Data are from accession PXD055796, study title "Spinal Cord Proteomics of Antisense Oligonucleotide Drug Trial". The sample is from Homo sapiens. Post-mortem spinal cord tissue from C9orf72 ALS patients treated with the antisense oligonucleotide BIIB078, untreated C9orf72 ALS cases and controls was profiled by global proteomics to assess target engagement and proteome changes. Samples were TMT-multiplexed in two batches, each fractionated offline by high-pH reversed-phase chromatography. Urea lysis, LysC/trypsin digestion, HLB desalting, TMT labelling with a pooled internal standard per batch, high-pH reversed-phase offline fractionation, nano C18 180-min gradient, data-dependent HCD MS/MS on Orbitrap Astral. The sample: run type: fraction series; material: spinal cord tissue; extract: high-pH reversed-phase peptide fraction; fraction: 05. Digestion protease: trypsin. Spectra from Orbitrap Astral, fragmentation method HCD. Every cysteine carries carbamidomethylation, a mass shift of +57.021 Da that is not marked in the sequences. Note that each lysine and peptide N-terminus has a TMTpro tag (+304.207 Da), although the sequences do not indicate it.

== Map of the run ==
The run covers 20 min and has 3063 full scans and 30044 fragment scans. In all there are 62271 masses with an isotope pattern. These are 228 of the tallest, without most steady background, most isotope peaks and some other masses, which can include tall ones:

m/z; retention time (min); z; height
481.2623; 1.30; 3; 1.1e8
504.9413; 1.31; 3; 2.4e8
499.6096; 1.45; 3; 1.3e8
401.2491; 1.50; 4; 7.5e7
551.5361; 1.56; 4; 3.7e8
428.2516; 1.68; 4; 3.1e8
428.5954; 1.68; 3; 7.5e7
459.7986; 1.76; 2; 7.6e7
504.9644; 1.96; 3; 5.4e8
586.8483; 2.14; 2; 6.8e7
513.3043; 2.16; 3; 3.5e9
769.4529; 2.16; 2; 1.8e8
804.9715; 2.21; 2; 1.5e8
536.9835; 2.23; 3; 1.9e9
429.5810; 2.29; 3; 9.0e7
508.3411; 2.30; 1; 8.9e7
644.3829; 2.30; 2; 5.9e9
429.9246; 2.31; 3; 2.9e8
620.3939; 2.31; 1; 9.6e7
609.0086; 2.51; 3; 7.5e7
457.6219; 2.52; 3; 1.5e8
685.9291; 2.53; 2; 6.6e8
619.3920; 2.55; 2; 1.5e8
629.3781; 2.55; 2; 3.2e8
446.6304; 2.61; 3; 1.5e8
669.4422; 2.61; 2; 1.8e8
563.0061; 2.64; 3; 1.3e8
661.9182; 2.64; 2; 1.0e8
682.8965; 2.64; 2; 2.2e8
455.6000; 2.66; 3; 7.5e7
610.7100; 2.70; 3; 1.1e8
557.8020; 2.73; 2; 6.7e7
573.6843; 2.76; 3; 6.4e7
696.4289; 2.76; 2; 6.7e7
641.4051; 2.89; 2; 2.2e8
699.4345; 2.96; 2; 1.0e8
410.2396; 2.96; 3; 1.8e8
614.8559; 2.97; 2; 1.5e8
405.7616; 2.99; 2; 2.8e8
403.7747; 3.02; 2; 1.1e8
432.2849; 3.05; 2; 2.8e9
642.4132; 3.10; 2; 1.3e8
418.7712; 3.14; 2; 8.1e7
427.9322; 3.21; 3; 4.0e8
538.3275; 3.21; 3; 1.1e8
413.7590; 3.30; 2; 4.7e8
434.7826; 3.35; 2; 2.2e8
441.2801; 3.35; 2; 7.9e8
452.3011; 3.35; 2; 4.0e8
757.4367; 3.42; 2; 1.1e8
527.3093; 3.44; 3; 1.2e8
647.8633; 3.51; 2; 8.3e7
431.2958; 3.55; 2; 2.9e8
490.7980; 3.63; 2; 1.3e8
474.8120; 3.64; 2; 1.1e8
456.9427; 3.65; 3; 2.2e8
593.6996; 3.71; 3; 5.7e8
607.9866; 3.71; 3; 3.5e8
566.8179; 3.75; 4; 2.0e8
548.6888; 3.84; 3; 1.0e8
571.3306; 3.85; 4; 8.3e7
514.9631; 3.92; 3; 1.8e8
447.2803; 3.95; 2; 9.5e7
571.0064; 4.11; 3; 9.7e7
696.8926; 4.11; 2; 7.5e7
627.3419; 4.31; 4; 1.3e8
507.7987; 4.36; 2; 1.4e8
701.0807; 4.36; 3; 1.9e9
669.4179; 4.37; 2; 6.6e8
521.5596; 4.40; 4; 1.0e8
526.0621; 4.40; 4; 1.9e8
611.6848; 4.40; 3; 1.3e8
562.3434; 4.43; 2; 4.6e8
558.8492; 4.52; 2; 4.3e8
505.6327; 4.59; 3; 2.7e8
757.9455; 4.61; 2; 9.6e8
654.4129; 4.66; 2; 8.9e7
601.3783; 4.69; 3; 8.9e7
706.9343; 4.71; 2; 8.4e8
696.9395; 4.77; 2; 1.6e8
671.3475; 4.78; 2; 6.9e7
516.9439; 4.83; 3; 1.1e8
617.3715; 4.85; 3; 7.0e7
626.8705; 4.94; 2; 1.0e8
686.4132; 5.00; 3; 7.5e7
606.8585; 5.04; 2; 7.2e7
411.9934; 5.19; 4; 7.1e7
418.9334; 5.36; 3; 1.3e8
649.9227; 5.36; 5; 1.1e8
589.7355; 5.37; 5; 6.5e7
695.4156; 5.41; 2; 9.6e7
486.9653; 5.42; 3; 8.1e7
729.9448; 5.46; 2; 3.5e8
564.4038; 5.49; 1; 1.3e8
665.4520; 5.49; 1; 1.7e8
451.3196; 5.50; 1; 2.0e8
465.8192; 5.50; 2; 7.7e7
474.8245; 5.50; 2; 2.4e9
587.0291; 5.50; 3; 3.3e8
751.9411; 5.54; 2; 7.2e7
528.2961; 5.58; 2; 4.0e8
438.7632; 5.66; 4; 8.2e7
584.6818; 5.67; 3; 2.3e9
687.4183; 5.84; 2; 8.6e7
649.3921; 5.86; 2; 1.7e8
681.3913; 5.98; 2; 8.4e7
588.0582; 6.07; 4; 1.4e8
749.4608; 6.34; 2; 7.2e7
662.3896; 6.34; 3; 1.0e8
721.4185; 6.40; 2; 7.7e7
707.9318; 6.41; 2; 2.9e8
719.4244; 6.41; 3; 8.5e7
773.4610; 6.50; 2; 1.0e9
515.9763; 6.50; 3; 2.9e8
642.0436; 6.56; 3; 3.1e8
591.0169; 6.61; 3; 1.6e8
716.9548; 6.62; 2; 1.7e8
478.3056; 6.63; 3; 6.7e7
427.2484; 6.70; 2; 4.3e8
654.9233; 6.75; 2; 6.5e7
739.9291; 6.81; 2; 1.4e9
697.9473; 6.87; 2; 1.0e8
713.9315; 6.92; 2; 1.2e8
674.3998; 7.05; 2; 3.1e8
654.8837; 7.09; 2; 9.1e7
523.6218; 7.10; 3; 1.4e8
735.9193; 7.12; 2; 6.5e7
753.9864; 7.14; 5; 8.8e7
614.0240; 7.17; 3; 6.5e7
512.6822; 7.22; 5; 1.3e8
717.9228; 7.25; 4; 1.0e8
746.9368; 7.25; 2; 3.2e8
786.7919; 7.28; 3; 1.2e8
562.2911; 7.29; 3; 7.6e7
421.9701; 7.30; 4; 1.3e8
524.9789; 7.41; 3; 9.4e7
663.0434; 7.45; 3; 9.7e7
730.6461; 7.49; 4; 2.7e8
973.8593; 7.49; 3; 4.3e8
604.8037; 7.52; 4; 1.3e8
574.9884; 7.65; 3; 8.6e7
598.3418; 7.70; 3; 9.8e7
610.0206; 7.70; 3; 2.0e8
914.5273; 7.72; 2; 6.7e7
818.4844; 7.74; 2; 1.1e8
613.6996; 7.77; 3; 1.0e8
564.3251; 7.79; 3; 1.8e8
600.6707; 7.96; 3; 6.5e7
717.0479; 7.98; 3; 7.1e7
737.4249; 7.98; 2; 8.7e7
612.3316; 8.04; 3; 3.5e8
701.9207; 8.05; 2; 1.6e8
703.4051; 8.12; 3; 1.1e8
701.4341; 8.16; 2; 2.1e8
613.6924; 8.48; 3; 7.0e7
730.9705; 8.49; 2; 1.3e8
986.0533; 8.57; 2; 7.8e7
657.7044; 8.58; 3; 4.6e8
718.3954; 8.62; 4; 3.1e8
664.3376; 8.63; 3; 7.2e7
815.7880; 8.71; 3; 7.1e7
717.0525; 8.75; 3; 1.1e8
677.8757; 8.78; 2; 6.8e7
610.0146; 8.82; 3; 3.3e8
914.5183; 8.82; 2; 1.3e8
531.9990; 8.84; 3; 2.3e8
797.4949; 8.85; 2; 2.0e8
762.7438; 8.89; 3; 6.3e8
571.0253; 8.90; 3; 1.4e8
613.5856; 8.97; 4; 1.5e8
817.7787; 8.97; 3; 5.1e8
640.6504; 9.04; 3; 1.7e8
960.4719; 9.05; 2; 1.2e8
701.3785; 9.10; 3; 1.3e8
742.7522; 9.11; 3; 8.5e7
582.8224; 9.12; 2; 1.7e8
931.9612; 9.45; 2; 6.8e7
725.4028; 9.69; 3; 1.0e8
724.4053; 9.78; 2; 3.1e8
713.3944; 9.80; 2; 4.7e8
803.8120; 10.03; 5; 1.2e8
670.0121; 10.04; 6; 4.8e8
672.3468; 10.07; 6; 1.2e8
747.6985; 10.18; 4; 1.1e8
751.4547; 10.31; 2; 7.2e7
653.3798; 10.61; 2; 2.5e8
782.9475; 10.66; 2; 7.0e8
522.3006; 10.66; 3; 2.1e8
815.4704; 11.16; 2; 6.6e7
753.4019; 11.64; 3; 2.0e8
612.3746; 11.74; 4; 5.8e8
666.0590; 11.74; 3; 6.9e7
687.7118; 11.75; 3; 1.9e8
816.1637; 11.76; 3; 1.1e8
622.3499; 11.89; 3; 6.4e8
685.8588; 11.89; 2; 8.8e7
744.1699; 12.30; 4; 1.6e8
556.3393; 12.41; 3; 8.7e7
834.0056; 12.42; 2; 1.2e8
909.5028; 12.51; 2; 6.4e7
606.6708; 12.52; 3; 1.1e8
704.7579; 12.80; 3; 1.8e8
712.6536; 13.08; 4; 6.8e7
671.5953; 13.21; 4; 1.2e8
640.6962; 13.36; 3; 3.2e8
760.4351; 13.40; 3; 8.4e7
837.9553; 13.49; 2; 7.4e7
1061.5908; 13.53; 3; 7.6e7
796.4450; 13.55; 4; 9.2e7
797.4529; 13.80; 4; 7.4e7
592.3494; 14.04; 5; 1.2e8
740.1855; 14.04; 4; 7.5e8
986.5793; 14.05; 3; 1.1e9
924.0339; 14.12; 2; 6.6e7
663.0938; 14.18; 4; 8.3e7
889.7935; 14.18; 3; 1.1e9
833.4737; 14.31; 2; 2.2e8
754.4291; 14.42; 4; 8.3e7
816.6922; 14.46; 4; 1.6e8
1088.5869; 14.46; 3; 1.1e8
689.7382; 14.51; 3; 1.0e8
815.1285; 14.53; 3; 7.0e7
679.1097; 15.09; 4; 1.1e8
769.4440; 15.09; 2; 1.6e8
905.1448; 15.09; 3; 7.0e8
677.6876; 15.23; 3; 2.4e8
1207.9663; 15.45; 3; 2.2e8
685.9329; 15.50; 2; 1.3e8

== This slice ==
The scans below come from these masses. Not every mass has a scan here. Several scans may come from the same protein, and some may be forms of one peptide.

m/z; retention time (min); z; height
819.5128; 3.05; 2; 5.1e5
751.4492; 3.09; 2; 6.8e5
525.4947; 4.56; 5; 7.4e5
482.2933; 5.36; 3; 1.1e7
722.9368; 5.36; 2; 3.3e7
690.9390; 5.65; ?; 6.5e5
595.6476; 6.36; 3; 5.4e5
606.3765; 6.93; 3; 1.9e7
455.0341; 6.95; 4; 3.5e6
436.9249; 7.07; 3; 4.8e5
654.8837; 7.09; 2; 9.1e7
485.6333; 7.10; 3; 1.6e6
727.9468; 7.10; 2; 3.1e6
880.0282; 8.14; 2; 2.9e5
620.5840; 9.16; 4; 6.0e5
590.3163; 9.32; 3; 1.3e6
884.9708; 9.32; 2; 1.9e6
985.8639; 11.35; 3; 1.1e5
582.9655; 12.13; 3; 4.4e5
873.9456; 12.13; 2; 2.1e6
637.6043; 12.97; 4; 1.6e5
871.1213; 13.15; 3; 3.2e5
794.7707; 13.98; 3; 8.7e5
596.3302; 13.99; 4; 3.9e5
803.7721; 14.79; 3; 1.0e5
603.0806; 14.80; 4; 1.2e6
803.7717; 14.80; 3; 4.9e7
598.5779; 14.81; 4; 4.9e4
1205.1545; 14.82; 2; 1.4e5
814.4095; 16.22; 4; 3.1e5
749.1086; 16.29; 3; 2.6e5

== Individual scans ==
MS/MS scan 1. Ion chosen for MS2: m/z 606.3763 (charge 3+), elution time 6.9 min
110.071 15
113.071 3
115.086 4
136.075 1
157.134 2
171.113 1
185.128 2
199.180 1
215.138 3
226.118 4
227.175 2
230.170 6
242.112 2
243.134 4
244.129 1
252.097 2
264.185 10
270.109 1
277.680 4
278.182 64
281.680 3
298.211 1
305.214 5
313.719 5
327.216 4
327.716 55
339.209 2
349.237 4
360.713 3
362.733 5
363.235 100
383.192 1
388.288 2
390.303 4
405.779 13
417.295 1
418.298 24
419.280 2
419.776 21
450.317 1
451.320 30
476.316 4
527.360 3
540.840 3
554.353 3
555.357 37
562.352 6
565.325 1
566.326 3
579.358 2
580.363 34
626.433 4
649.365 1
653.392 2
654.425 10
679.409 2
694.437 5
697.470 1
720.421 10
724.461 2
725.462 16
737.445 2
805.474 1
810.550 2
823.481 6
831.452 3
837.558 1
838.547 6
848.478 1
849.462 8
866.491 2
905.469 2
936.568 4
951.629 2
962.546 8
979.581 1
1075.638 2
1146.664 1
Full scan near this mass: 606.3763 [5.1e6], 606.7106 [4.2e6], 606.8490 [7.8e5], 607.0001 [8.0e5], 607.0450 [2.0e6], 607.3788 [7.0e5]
Proposed sequence: LHVAILER(+0.98)EK (fairly high, 90%)
From: Plectin (PLEC, Q15149)
Peak labels: 110.071 = imm H | 157.134 = internal AI-CO | 171.113 = internal VA | 185.128 = internal AI | 199.180 = internal IL-CO | 215.138 = internal LE-CO | 227.175 = internal IL | 243.134 = internal LE | 278.182 = b_2++ | 281.680 = y_2-H2O++ | 298.211 = internal AIL | 305.214 = intact tag | 327.716 = b_3++ | 360.713 = y_3-NH3++ | 363.235 = b_4++ | 390.303 = a_1+ | 418.298 = b_1+ | 419.776 = b_5++ | 451.320 = y_1+ | 476.316 = b_6++ | 527.360 = a_2+ | 540.840 = b_7++ | 555.357 = b_2+ | 562.352 = y_2-H2O+ | 580.363 = y_2+ | 626.433 = a_3+ | 654.425 = b_3+ | 697.470 = a_4+ | 720.421 = y_3-NH3+ | 725.462 = b_4+ | 737.445 = y_3+ | 810.550 = a_5+ | 838.547 = b_5+ | 848.478 = y_4-H2O+ | 849.462 = y_4-NH3+ | 866.491 = y_4+ | 951.629 = b_6+ | 962.546 = y_5-NH3+ | 979.581 = y_5+ | 1075.638 = y_6-NH3+ | 1146.664 = y_7-NH3+

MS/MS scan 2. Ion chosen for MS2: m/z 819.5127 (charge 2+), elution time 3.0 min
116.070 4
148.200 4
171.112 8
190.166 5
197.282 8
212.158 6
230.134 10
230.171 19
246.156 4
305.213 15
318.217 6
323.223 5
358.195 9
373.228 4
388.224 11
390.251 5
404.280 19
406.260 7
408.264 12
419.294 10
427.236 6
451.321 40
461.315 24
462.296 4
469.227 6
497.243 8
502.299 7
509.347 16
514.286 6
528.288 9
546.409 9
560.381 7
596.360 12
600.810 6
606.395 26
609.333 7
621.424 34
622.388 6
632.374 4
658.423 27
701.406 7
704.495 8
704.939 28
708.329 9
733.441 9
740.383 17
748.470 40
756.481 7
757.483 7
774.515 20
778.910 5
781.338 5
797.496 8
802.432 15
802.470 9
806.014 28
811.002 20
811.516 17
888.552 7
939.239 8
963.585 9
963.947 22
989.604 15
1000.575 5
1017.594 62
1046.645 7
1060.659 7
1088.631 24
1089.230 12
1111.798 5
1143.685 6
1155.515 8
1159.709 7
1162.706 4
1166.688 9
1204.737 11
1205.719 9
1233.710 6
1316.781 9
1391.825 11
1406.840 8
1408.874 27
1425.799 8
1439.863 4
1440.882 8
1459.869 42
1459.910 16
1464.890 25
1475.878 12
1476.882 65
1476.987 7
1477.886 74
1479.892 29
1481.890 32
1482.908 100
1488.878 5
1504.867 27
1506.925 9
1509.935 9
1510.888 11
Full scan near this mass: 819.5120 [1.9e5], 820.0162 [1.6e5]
Proposed sequence: RLTVNEAVK (high, 99%)
From: Plectin (PLEC, Q15149)
Peak labels: 305.213 = intact tag | 451.321 = y_1+ | 461.315 = b_1+ | 546.409 = a_2+ | 621.424 = y_3+ | 658.423 = b_3-NH3+ | 733.441 = y_4-NH3+ | 757.483 = b_4-NH3+ | 774.515 = b_4+ | 811.002 = p-NH3++ | 888.552 = b_5+ | 963.585 = y_6+ | 989.604 = a_6+ | 1000.575 = b_6-NH3+ | 1017.594 = b_6+ | 1088.631 = b_7+ | 1159.709 = y_8-H2O+

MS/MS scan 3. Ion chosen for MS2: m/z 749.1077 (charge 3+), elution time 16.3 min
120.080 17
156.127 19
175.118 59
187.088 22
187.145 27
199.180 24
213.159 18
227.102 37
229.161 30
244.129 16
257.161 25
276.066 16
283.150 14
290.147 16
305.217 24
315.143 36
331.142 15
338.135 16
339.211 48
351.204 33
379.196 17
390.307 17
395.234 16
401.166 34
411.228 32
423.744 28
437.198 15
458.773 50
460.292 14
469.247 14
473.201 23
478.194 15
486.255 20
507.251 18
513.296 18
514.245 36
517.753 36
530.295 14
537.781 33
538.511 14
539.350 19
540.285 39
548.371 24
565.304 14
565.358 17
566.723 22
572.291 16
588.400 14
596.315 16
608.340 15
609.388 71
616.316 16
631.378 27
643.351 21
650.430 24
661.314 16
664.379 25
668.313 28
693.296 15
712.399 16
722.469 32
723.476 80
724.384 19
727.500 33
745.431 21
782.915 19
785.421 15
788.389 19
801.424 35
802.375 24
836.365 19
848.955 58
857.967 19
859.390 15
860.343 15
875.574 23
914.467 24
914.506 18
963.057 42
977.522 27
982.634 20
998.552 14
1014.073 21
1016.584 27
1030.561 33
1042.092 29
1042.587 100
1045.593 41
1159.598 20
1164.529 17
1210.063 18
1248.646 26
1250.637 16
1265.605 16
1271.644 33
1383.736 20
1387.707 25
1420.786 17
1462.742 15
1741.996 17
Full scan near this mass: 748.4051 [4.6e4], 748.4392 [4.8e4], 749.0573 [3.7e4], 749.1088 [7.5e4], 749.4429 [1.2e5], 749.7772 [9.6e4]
Proposed sequence: ILITIVEEVETLRQER (high, 99%)
From: Plectin (PLEC, Q15149)
Peak labels: 175.118 = y_1+ | 351.204 = y_5++ | 727.500 = b_4-H2O+ | 785.421 = y_6-NH3+ | 801.424 = y_13++ | 848.955 = y_14-H2O++ | 857.967 = y_14++ | 914.467 = y_7-NH3+ | 914.506 = y_15++ | 963.057 = b_14-NH3++ | 1030.561 = y_8+ | 1159.598 = y_9+ | 1387.707 = y_11+

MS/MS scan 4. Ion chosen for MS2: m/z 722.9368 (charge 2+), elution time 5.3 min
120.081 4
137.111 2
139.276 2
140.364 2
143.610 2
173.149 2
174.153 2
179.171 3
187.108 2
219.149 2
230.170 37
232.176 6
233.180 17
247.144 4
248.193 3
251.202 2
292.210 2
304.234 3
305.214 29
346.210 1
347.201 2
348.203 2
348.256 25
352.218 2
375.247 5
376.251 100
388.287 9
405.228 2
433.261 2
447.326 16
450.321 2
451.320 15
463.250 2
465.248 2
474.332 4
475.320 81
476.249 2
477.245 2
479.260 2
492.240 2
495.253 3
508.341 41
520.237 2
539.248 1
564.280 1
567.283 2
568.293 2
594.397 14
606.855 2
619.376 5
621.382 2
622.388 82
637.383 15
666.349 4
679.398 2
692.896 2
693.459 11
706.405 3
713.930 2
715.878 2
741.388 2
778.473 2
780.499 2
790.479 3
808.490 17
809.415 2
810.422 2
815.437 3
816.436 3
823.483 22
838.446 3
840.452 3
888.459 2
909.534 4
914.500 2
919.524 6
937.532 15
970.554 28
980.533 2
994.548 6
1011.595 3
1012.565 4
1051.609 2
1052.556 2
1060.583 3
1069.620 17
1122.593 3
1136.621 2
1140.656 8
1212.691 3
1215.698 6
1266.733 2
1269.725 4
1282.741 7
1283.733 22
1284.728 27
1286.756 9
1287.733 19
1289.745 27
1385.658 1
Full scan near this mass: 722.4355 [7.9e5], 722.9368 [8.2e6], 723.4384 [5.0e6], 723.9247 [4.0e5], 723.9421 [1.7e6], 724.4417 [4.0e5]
Proposed sequence: AVFVSEGK (high, 99%)
From: Coronin-1A (CORO1A, P31146)
Peak labels: 120.081 = imm F | 187.108 = internal VS | 219.149 = internal VF-CO | 247.144 = internal VF | 305.214 = intact tag | 346.210 = internal VFV | 348.256 = a_1+ | 376.251 = b_1+ | 447.326 = a_2+ | 451.320 = y_1+ | 475.320 = b_2+ | 508.341 = y_2+ | 594.397 = a_3+ | 619.376 = y_3-H2O+ | 622.388 = b_3+ | 637.383 = y_3+ | 706.405 = y_4-H2O+ | 713.930 = p-H2O++ | 780.499 = a_5+ | 790.479 = b_5-H2O+ | 808.490 = b_5+ | 823.483 = y_5+ | 909.534 = a_6+ | 919.524 = b_6-H2O+ | 937.532 = b_6+ | 970.554 = y_6+ | 994.548 = b_7+ | 1051.609 = y_7-H2O+ | 1069.620 = y_7+

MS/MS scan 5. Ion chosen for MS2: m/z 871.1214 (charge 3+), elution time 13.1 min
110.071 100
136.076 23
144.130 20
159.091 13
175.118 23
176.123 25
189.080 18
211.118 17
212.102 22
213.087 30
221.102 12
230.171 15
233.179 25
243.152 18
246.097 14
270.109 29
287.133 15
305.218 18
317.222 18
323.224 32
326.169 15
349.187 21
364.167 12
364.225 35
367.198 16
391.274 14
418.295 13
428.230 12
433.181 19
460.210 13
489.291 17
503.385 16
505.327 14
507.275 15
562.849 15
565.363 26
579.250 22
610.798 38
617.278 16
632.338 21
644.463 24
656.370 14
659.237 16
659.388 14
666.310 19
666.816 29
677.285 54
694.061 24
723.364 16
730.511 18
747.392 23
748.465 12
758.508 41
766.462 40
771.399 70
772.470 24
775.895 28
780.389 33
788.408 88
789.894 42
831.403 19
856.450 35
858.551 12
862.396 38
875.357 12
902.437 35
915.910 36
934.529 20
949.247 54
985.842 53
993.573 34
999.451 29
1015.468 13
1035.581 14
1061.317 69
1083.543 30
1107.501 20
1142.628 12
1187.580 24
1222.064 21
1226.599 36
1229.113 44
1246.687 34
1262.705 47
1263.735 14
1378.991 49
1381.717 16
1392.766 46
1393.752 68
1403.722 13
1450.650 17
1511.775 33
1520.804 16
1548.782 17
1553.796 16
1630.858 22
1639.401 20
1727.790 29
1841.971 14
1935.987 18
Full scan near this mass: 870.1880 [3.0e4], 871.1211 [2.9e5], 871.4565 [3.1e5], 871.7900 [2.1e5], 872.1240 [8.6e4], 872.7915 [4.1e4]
Proposed sequence: GFFDPNTHENLTYLQLLER (fairly high, 90%)
From: Plectin (PLEC, Q15149) (or a close relative)
Peak labels: 110.071 = imm H | 136.076 = imm Y | 175.118 = y_1+ | 287.133 = y_2-NH3+ | 579.250 = internal PNTHE | 610.798 = b_8++ | 656.370 = b_3+ | 666.310 = b_9-H2O++ | 666.816 = b_9-NH3++ | 771.399 = b_4+ | 934.529 = y_7+ | 1035.581 = y_8+ | 1083.543 = b_7+ | 1262.705 = y_10+ | 1511.775 = y_12-NH3+

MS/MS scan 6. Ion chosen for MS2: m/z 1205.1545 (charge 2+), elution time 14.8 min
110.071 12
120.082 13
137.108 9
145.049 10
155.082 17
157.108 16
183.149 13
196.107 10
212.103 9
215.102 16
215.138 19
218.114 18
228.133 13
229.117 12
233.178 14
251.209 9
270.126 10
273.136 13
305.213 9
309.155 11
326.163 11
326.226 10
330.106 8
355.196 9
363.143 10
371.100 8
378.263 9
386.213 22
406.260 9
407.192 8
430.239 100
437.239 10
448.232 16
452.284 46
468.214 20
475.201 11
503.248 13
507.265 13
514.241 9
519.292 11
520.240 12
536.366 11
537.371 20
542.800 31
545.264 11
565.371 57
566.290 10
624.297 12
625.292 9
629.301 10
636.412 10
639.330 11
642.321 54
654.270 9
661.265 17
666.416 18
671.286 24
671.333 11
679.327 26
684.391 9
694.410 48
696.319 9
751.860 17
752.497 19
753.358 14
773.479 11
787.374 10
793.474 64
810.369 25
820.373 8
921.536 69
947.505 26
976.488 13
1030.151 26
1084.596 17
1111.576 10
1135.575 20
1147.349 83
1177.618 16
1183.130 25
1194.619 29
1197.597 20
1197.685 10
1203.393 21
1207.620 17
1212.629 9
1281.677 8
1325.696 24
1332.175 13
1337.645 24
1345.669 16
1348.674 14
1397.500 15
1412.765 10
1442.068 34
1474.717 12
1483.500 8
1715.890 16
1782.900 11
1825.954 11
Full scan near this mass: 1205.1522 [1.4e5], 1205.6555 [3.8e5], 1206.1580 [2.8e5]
Proposed sequence: FLEVQYLTGGLIEPDTPGR (high, 99%)
From: Plectin (PLEC, Q15149)
Peak labels: 120.082 = imm F | 157.108 = y_1-H2O+ | 228.133 = internal GGL | 305.213 = intact tag | 430.239 = y_4+ | 452.284 = b_1+ | 520.240 = internal EVQY | 537.371 = a_2+ | 545.264 = y_5+ | 565.371 = b_2+ | 625.292 = y_6-NH3+ | 642.321 = y_6+ | 666.416 = a_3+ | 694.410 = b_3+ | 753.358 = y_7-H2O+ | 793.474 = b_4+ | 921.536 = b_5+ | 1084.596 = b_6+ | 1111.576 = y_11+ | 1194.619 = y_12-H2O+ | 1197.685 = b_7+ | 1212.629 = y_12+ | 1325.696 = y_13+ | 1412.765 = b_10+ | 1715.890 = y_16+

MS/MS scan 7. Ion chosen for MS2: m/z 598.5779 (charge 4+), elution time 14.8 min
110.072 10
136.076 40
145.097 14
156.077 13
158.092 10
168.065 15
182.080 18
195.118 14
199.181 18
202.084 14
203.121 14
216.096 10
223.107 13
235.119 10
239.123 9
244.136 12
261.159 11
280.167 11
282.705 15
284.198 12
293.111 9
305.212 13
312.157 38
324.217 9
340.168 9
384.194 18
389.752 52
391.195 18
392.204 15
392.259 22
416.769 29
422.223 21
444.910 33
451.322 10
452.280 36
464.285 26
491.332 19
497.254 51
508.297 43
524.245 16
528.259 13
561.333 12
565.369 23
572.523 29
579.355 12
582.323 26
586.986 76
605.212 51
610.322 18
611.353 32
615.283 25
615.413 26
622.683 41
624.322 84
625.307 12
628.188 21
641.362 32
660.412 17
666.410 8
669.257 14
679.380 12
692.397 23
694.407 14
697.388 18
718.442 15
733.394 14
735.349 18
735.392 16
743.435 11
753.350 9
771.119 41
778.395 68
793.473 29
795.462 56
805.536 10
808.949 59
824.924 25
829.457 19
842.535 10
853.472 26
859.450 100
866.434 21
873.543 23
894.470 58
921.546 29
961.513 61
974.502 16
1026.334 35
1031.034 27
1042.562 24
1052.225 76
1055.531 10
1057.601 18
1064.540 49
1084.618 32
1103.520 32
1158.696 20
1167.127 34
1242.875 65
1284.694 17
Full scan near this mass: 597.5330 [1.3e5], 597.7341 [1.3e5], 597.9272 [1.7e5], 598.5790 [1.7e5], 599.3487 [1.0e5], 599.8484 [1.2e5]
Proposed sequence: FLEVQYLTGGLIEPDT(-18.01)PGR (low, 40%); else FLEVQYLTGGLIEPD(-18.01)TPGR (very low, 25%); else FLEVQYLTGGLIE(-18.01)PDTPGR (very low, 25%)
From: Plectin (PLEC, Q15149)
Peak labels (best match): 136.076 = imm Y | 158.092 = y_1-NH3+ | 305.212 = intact tag | 452.280 = b_1+ | 565.369 = b_2+ | 624.322 = y_6+ | 666.410 = a_3+ | 694.407 = b_3+ | 735.349 = y_7-H2O+ | 753.350 = y_7+ | 793.473 = b_4+ | 866.434 = y_8+ | 921.546 = b_5+ | 961.513 = y_9-H2O+ | 1084.618 = b_6+

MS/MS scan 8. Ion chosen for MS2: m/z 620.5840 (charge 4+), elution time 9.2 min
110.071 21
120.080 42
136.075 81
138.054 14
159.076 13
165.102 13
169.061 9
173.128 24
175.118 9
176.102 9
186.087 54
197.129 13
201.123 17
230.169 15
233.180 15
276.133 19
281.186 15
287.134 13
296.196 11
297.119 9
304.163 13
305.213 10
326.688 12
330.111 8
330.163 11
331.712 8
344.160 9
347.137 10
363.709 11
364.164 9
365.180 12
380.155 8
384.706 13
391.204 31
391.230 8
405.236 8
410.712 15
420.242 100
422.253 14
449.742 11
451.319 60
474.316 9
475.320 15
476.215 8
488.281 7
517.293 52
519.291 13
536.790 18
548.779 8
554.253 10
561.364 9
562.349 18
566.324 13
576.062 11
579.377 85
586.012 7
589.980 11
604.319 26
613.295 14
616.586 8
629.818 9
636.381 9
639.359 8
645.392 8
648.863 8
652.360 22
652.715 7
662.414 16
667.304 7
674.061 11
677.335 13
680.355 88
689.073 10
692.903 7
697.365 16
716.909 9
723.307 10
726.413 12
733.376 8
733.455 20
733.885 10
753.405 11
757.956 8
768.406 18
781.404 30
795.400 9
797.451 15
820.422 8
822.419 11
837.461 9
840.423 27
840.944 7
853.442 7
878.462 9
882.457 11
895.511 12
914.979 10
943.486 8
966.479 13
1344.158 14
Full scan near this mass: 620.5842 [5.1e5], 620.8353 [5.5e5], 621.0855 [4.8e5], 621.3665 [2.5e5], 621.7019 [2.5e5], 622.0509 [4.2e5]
Proposed sequence: DPYTGQQISLFQAM(+15.99)QK (high, 99%)
From: Plectin (PLEC, Q15149) (or a close relative)
Peak labels: 120.080 = imm F | 136.075 = imm Y | 287.134 = internal TGQ | 305.213 = intact tag | 331.712 = y_3-CH4SO++ | 347.137 = internal QAM(+15.99) | 363.709 = y_3++ | 420.242 = b_1+ | 451.319 = y_1+ | 517.293 = b_2+ | 536.790 = y_6++ | 561.364 = y_2-H2O+ | 562.349 = y_2-NH3+ | 579.377 = y_2+ | 652.360 = a_3+ | 662.414 = y_3-CH4SO+ | 680.355 = b_3+ | 726.413 = y_3+ | 733.455 = y_4-CH4SO+ | 753.405 = a_4+ | 781.404 = b_4+ | 797.451 = y_4+ | 966.479 = b_6+

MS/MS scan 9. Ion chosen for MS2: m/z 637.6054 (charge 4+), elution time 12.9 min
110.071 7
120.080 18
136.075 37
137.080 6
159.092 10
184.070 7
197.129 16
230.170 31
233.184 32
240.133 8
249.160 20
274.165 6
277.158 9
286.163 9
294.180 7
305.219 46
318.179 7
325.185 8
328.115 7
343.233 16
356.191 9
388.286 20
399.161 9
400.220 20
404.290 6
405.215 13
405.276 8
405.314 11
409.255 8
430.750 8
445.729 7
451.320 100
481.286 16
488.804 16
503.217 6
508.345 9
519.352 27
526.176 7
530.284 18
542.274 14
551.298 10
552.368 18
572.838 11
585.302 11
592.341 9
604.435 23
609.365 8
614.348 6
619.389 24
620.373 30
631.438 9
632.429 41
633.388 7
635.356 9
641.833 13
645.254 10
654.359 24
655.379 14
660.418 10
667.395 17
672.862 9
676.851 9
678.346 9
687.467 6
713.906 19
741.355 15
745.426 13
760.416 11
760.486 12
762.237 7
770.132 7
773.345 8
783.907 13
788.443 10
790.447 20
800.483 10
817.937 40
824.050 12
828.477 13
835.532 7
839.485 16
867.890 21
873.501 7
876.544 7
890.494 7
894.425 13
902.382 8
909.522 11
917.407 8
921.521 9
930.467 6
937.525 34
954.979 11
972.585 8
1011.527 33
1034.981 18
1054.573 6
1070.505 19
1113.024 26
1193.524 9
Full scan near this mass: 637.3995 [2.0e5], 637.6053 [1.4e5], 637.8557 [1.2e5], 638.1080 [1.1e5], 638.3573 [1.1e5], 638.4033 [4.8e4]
Proposed sequence: TLLQGSGCLAGIYLEDTK (fairly high, 90%)
From: Plectin (PLEC, Q15149)
Peak labels: 136.075 = imm Y | 137.080 = imm Y M+1 | 405.215 = internal AGIY | 451.320 = y_1+ | 519.352 = b_2+ | 552.368 = y_2+ | 604.435 = a_3+ | 632.429 = b_3+ | 667.395 = y_3+ | 713.906 = y_10++ | 760.486 = b_4+ | 800.483 = b_5-NH3+ | 909.522 = y_5+ | 1054.573 = y_6-H2O+

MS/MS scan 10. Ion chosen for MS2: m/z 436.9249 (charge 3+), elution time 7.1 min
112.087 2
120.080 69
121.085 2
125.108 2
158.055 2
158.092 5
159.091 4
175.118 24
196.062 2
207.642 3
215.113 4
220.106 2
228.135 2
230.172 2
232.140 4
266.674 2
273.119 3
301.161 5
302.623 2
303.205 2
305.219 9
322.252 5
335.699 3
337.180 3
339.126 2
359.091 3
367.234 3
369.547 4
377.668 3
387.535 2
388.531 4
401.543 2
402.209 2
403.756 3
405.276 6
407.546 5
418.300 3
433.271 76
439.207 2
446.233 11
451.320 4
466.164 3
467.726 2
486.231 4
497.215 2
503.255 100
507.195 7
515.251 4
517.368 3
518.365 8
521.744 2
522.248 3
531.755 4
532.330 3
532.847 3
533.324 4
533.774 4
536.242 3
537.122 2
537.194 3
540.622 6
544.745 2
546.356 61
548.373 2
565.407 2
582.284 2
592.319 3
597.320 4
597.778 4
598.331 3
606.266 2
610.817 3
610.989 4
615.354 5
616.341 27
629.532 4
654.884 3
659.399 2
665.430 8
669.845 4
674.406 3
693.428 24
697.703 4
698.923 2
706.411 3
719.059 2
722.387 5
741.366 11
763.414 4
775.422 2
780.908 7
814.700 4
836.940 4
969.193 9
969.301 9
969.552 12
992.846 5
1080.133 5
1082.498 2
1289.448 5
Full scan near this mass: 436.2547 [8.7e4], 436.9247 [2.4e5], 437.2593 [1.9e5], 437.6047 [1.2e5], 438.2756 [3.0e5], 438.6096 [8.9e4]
Proposed sequence: QLFLGGVDR (high, 99%)
From: ADP/ATP translocase 1 (SLC25A4, P12235)
Peak labels: 112.087 = imm R-NH3 | 120.080 = imm F | 121.085 = imm F M+1 | 158.092 = y_1-NH3+ | 175.118 = y_1+ | 228.135 = internal LGG | 273.119 = y_2-NH3+ | 405.276 = a_1+ | 433.271 = b_1+ | 446.233 = y_4+ | 486.231 = y_5-NH3+ | 503.255 = y_5+ | 518.365 = a_2+ | 546.356 = b_2+ | 598.331 = y_6-H2O+ | 616.341 = y_6+ | 654.884 = p++ | 665.430 = a_3+ | 693.428 = b_3+ | 763.414 = y_7+

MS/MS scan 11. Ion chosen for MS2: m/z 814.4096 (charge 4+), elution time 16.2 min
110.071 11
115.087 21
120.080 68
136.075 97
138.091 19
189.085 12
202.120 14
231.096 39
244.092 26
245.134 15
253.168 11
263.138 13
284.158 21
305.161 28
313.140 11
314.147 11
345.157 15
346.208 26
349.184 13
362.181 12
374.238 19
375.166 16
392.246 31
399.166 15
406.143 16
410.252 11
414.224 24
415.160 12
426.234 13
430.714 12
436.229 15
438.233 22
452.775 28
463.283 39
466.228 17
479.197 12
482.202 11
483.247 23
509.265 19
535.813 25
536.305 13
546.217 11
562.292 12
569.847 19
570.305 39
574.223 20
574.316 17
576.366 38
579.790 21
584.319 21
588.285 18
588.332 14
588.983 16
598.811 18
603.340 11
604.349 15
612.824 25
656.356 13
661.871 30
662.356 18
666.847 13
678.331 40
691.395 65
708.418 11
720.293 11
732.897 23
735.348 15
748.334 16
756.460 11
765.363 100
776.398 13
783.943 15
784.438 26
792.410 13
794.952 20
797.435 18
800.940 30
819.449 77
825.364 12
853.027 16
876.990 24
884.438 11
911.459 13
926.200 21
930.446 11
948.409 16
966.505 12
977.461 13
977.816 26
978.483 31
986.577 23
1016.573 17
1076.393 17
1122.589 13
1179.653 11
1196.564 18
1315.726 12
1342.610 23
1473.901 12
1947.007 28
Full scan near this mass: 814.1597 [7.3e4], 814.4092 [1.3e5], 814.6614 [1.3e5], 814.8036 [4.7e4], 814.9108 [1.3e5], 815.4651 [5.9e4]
Proposed sequence: SALDQYRAGTLSITEFADMLSGNAGGFR at M+2 (low, 50%); else SALDQ(+0.98)YRAGTLSITEFADMLSGNAGGFR at M+1 (very low, 35%)
From: Plectin (PLEC, Q15149)
Peak labels (best match): 120.080 = imm F | 136.075 = imm Y | 305.161 = y_2-NH3+ | 362.181 = y_3-NH3+ | 392.246 = b_1+ | 436.229 = y_4+ | 463.283 = b_2+ | 576.366 = b_3+ | 678.331 = y_7+ | 691.395 = b_4+ | 748.334 = y_8-NH3+ | 765.363 = y_8+ | 819.449 = b_5+ | 1342.610 = y_13+

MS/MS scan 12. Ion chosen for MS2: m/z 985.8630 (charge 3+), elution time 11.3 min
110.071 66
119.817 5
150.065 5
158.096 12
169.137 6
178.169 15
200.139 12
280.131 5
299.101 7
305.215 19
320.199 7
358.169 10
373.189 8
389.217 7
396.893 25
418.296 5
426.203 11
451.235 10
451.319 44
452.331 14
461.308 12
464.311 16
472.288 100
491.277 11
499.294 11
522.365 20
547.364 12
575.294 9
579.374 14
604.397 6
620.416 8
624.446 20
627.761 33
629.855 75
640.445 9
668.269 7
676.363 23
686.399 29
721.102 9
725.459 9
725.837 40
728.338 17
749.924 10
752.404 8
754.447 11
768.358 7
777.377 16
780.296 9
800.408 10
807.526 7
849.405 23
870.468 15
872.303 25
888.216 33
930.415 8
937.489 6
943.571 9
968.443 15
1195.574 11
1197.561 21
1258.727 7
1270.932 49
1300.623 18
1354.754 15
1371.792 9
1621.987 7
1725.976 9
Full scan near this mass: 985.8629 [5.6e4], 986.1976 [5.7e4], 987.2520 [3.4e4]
Proposed sequence: ILHFQISDIQVSGQSEDMTAK (medium, 80%)
From: Plectin (PLEC, Q15149), if the peptide is right
Peak labels: 110.071 = imm H | 305.215 = intact tag | 389.217 = internal FQI | 418.296 = b_1+ | 451.319 = y_1+ | 472.288 = b_5++ | 522.365 = y_2+ | 629.855 = b_8++ | 640.445 = a_3+ | 686.399 = b_9++ | 754.447 = y_4+ | 943.571 = b_5+ | 1195.574 = y_8-H2O+ | 1258.727 = b_8+ | 1354.754 = b_9-NH3+ | 1371.792 = b_9+ | 1725.976 = b_13-NH3+

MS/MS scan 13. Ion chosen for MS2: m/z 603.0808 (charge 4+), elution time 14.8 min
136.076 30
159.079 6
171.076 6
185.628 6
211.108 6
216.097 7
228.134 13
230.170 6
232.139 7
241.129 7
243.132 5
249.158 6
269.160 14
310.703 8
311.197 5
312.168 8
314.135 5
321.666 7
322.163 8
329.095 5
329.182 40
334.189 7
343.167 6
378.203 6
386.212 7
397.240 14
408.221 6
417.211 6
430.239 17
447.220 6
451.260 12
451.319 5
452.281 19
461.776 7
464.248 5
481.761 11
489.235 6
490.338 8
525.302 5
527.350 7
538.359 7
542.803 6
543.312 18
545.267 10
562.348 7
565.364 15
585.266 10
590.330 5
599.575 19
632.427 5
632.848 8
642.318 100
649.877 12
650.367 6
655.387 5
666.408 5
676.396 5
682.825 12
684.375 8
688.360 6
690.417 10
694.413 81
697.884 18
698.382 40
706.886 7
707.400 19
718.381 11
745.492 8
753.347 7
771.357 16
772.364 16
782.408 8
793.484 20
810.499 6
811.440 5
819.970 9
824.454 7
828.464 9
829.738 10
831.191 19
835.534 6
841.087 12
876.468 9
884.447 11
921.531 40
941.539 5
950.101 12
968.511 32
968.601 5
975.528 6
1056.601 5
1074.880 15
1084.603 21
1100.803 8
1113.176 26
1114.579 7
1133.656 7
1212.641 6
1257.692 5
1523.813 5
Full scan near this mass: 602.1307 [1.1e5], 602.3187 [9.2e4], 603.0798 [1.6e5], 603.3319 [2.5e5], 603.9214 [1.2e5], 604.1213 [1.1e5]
The same neutral mass as scan 6, at another charge and at about the same time. Shared peaks include that scan's b_3+, b_4+, b_5+, b_6+, y_4+, y_5+, y_6+ and y_12+.
Proposed sequence: FLEVQYLTGGLIEPDTPGR (high, 99%)
From: Plectin (PLEC, Q15149)
Peak labels: 136.076 = imm Y | 216.097 = internal TGG | 228.134 = internal GGL | 232.139 = y_2+ | 312.168 = y_3-NH3+ | 314.135 = internal PDT | 321.666 = y_6++ | 329.182 = internal LTGG | 378.203 = internal YLT | 430.239 = y_4+ | 452.281 = b_1+ | 545.267 = y_5+ | 565.364 = b_2+ | 642.318 = y_6+ | 666.408 = a_3+ | 676.396 = b_3-H2O+ | 694.413 = b_3+ | 753.347 = y_7-H2O+ | 771.357 = y_7+ | 793.484 = b_4+ | 884.447 = y_8+ | 921.531 = b_5+ | 1056.601 = a_6+ | 1084.603 = b_6+ | 1212.641 = y_12+

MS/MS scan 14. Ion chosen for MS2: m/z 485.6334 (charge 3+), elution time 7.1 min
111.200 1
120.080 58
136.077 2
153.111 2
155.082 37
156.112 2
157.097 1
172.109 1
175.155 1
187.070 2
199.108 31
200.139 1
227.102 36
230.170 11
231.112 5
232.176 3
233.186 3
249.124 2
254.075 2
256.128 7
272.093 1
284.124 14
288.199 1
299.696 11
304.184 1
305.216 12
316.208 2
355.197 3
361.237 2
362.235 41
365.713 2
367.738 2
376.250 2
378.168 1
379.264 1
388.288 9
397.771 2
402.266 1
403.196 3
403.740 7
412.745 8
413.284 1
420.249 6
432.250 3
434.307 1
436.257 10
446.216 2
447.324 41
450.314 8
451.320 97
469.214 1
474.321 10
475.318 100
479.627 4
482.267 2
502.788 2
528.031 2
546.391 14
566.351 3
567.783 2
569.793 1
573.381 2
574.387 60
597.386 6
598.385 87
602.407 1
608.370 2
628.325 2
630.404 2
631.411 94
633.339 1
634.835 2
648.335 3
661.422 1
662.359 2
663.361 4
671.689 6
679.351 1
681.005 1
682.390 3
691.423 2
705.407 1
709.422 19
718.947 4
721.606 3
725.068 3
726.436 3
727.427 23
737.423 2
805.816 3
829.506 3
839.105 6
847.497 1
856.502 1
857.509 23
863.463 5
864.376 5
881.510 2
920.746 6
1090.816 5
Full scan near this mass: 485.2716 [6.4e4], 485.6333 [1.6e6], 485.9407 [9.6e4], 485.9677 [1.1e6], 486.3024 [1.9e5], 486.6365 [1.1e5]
Proposed sequence: GIVGPEFK (high, 99%)
From: Plectin (PLEC, Q15149)
Peak labels: 120.080 = imm F | 155.082 = internal GP | 157.097 = internal VG | 199.108 = internal PE-CO | 227.102 = internal PE | 284.124 = internal GPE | 299.696 = y_2++ | 305.216 = intact tag | 362.235 = b_1+ | 403.740 = y_4-H2O++ | 412.745 = y_4++ | 432.250 = y_5-H2O++ | 447.324 = a_2+ | 451.320 = y_1+ | 475.318 = b_2+ | 479.627 = p-H2O+++ | 546.391 = a_3+ | 574.387 = b_3+ | 598.385 = y_2+ | 631.411 = b_4+ | 709.422 = y_3-H2O+ | 727.427 = y_3+ | 829.506 = a_6+ | 857.509 = b_6+ | 881.510 = y_5+

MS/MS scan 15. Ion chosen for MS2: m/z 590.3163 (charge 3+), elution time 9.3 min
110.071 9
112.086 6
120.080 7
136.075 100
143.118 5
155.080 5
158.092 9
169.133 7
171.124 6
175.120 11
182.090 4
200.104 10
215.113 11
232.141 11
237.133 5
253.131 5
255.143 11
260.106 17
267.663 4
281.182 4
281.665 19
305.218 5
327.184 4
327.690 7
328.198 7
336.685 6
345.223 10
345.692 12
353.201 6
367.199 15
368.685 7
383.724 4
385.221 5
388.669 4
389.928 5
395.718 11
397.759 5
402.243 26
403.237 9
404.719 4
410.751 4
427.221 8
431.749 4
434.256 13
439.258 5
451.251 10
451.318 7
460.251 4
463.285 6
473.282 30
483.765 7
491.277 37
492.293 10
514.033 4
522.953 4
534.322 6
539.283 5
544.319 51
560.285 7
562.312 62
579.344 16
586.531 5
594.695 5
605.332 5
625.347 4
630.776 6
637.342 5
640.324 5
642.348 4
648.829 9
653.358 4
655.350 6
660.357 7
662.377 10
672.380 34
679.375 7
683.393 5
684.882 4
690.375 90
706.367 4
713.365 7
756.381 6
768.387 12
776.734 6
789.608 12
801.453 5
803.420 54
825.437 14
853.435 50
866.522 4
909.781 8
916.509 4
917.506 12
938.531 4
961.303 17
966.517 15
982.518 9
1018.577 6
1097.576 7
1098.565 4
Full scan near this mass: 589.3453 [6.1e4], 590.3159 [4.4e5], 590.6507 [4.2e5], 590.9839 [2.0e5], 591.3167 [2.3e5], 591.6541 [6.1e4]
Proposed sequence: EGAQYLMQAAGLGR (high, 99%)
From: Solute carrier family 12 member 2 (SLC12A2, P55011)
Peak labels: 112.086 = imm R-NH3 | 136.075 = imm Y | 158.092 = y_1-NH3+ | 175.120 = y_1+ | 200.104 = internal AQ | 215.113 = y_2-NH3+ | 232.141 = y_2+ | 260.106 = internal MQ | 328.198 = y_3-NH3+ | 345.223 = y_3+ | 385.221 = y_4-NH3+ | 402.243 = y_4+ | 434.256 = b_1+ | 463.285 = a_2+ | 473.282 = y_5+ | 491.277 = b_2+ | 534.322 = a_3+ | 544.319 = y_6+ | 562.312 = b_3+ | 655.350 = y_7-NH3+ | 662.377 = a_4+ | 672.380 = y_7+ | 690.375 = b_4+ | 803.420 = y_8+ | 825.437 = a_5+ | 853.435 = b_5+ | 916.509 = y_9+ | 966.517 = b_6+ | 1097.576 = b_7+

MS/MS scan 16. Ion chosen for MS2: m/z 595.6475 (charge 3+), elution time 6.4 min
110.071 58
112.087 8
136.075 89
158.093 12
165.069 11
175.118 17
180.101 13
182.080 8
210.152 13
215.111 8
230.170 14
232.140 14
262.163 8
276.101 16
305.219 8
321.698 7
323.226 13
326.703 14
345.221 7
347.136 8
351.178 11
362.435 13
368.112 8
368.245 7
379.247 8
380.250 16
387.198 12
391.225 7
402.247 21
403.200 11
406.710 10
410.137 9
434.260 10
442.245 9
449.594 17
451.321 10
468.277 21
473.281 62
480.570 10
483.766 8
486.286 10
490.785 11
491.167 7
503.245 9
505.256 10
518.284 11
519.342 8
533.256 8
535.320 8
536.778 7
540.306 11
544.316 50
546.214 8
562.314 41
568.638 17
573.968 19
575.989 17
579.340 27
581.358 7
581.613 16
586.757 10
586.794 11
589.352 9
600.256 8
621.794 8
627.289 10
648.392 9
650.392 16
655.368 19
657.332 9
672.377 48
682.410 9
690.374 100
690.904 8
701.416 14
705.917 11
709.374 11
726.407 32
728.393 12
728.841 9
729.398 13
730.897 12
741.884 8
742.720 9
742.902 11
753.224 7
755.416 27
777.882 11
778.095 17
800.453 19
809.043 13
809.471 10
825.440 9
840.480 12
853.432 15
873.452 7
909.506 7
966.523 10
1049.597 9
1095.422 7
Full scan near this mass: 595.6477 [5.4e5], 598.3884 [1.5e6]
Against scan 15, this peptide measures about 15.99 Da heavier. Shared peaks include scan 15's b_6+, y_1+, y_2+, y_3+, y_4+, y_5+, y_6+ and y_7+.
Proposed sequence: EGAQYLM(+15.99)QAAGLGR (high, 99%)
From: Solute carrier family 12 member 2 (SLC12A2, P55011)
Peak labels: 112.087 = imm R-NH3 | 136.075 = imm Y | 158.093 = y_1-NH3+ | 175.118 = y_1+ | 215.111 = y_2-NH3+ | 232.140 = y_2+ | 345.221 = y_3+ | 347.136 = internal M(+15.99)QA | 402.247 = y_4+ | 434.260 = b_1+ | 473.281 = y_5+ | 544.316 = y_6+ | 562.314 = b_3+ | 672.377 = y_7+ | 690.374 = b_4+ | 755.416 = y_8-CH4SO+ | 825.440 = a_5+ | 853.432 = b_5+ | 966.523 = b_6+

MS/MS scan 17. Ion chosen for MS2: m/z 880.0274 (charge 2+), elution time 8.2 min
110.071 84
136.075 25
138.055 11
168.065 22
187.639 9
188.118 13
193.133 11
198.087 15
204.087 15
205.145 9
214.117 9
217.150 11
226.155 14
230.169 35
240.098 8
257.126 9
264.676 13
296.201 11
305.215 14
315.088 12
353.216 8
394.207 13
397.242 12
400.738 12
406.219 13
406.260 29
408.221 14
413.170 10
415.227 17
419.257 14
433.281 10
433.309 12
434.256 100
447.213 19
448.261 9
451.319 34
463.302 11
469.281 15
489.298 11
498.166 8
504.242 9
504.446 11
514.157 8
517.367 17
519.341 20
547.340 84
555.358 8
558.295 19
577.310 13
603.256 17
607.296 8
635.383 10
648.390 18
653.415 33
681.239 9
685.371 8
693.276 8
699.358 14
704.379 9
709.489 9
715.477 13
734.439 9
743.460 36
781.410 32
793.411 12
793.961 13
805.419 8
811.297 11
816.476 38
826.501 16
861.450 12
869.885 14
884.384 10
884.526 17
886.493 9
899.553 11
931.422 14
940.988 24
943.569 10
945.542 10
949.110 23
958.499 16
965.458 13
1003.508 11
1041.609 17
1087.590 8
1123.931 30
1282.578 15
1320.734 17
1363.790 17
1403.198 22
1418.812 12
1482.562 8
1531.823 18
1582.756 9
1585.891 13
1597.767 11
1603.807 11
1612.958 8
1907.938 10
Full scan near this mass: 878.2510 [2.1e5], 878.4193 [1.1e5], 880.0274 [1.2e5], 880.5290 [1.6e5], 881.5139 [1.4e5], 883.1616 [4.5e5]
Proposed sequence: EIPVTVYTTK (high, 99%)
From: Periostin (POSTN, Q15063)
Peak labels: 136.075 = imm Y | 305.215 = intact tag | 397.242 = internal PVTV | 406.260 = a_1+ | 433.309 = y_1-H2O+ | 434.256 = b_1+ | 451.319 = y_1+ | 519.341 = a_2+ | 547.340 = b_2+ | 653.415 = y_3+ | 743.460 = b_4+ | 816.476 = y_4+ | 826.501 = b_5-H2O+ | 943.569 = b_6+

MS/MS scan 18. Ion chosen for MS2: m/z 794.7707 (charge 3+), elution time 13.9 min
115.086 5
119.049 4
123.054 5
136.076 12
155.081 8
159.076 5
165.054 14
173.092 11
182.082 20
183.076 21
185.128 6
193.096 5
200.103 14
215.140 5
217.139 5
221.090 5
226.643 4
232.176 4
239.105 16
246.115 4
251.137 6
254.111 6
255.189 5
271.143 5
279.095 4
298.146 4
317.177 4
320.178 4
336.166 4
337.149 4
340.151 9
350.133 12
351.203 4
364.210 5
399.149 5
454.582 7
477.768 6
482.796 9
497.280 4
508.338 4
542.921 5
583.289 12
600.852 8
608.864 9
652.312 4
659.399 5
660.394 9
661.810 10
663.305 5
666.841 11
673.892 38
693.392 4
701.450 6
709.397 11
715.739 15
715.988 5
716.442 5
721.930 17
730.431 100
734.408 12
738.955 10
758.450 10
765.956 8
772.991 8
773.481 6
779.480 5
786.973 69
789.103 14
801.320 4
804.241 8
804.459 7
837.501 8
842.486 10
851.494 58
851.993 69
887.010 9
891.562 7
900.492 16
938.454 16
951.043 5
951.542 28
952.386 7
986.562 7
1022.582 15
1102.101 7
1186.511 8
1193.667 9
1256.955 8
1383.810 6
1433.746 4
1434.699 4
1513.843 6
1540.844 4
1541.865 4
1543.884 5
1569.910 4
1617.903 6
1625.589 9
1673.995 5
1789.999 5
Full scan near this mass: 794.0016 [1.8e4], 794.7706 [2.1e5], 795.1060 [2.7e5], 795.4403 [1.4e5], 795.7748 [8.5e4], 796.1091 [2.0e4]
Proposed sequence: GIIRPGTAFELLEAQAATGY (high, 99%)
From: Plectin (PLEC, Q15149)
Peak labels: 136.076 = imm Y | 182.082 = y_1+ | 221.090 = y_2-H2O+ | 239.105 = y_2+ | 340.151 = y_3+ | 600.852 = b_9-NH3++ | 663.305 = y_7-H2O+ | 673.892 = b_10++ | 721.930 = b_11-NH3++ | 730.431 = b_11++ | 786.973 = b_12++ | 789.103 = p-NH3+++ | 842.486 = b_13-H2O++ | 851.494 = b_13++ | 851.993 = b_13++ M+1 | 887.010 = b_14++ | 951.043 = b_15++ | 986.562 = b_16++

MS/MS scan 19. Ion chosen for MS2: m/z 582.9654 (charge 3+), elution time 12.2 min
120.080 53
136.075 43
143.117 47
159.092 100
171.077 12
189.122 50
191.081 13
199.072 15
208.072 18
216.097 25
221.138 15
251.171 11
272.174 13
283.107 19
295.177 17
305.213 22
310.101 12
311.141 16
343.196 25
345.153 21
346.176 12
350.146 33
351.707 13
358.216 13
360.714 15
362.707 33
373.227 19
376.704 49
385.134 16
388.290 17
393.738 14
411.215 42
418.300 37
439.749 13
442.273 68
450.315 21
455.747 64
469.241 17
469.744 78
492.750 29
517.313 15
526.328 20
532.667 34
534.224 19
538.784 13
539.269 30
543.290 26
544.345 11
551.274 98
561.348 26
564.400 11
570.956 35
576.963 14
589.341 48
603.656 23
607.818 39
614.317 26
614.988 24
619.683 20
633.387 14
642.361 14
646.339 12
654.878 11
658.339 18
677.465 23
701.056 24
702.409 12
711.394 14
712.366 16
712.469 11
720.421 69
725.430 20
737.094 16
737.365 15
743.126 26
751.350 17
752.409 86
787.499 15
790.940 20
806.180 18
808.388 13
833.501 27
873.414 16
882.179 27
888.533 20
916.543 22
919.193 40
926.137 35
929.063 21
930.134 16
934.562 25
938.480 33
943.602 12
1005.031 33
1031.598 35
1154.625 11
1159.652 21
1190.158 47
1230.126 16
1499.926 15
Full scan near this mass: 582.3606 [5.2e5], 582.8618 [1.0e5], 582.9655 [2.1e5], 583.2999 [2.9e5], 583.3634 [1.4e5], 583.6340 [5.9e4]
Proposed sequence: HFYWYLTNEGI (high, 99%)
From: Plectin (PLEC, Q15149) (or a close relative)
Peak labels: 120.080 = imm F | 136.075 = imm Y | 159.092 = imm W | 189.122 = y_2+ | 295.177 = b_2++ | 305.213 = intact tag | 376.704 = b_3++ | 442.273 = b_1+ | 469.744 = b_4++ | 551.274 = b_5++ | 561.348 = a_2+ | 576.963 = p-H2O+++ | 589.341 = b_2+ | 607.818 = b_6++ | 646.339 = y_6+ | 658.339 = b_7++ | 752.409 = b_3+ | 808.388 = b_10++ | 938.480 = b_4+

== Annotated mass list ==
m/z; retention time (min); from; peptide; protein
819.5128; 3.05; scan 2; RLTVNEAVK; PLEC
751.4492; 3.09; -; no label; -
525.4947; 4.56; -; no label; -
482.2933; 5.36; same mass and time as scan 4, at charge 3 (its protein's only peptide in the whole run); AVFVSEGK; CORO1A (rests on one peptide)
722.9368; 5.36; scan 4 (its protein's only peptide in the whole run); AVFVSEGK; CORO1A (rests on one peptide)
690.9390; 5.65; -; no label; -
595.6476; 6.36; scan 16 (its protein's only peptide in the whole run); EGAQYLM(+15.99)QAAGLGR; SLC12A2 (rests on one peptide)
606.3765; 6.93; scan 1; LHVAILER(+0.98)EK; PLEC
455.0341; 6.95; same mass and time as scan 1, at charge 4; LHVAILER(+0.98)EK; PLEC
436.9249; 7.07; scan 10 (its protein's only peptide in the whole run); QLFLGGVDR; SLC25A4 (rests on one peptide)
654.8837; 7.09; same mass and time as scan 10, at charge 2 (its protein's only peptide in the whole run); QLFLGGVDR; SLC25A4 (rests on one peptide)
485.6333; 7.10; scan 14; GIVGPEFK; PLEC
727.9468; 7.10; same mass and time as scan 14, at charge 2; GIVGPEFK; PLEC
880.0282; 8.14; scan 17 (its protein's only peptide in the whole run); EIPVTVYTTK; POSTN (rests on one peptide)
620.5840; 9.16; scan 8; DPYTGQQISLFQAM(+15.99)QK; PLEC (or a close relative)
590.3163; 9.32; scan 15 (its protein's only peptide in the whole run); EGAQYLMQAAGLGR; SLC12A2 (rests on one peptide)
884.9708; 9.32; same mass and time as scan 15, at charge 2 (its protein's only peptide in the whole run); EGAQYLMQAAGLGR; SLC12A2 (rests on one peptide)
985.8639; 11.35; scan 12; ILHFQISDIQVSGQSEDMTAK (uncertain); PLEC, if the peptide is right
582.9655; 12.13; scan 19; HFYWYLTNEGI; PLEC (or a close relative)
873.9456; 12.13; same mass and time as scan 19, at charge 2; HFYWYLTNEGI; PLEC (or a close relative)
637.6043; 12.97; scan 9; TLLQGSGCLAGIYLEDTK; PLEC
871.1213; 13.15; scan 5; GFFDPNTHENLTYLQLLER; PLEC (or a close relative)
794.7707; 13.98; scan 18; GIIRPGTAFELLEAQAATGY; PLEC
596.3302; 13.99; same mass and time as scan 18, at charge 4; GIIRPGTAFELLEAQAATGY; PLEC
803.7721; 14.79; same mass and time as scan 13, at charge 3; FLEVQYLTGGLIEPDTPGR; PLEC
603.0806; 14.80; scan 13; FLEVQYLTGGLIEPDTPGR; PLEC
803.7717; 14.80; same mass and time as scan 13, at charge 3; FLEVQYLTGGLIEPDTPGR; PLEC
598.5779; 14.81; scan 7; FLEVQYLTGGLIEPDT(-18.01)PGR (site uncertain); PLEC
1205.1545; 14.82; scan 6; FLEVQYLTGGLIEPDTPGR; PLEC
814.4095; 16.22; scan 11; SALDQYRAGTLSITEFADMLSGNAGGFR at M+2 (uncertain); PLEC
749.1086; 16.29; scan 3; ILITIVEEVETLRQER; PLEC

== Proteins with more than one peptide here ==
- Scans 1, 2, 3, 5, 6, 7, 8, 9, 11, 13, 14, 18 and 19: 11 peptides of Plectin (PLEC, Q15149). These scans cover residues 69-79, 510-519, 2884-2892, 2916-2931, 2989-3007, 3424-3439, 3486-3503, 4093-4112, 4131-4138, 4354-4381 and 4524-4542 of its 4684 residues. 3 of the peptides could also come from a close relative. Scan 12 may belong here too.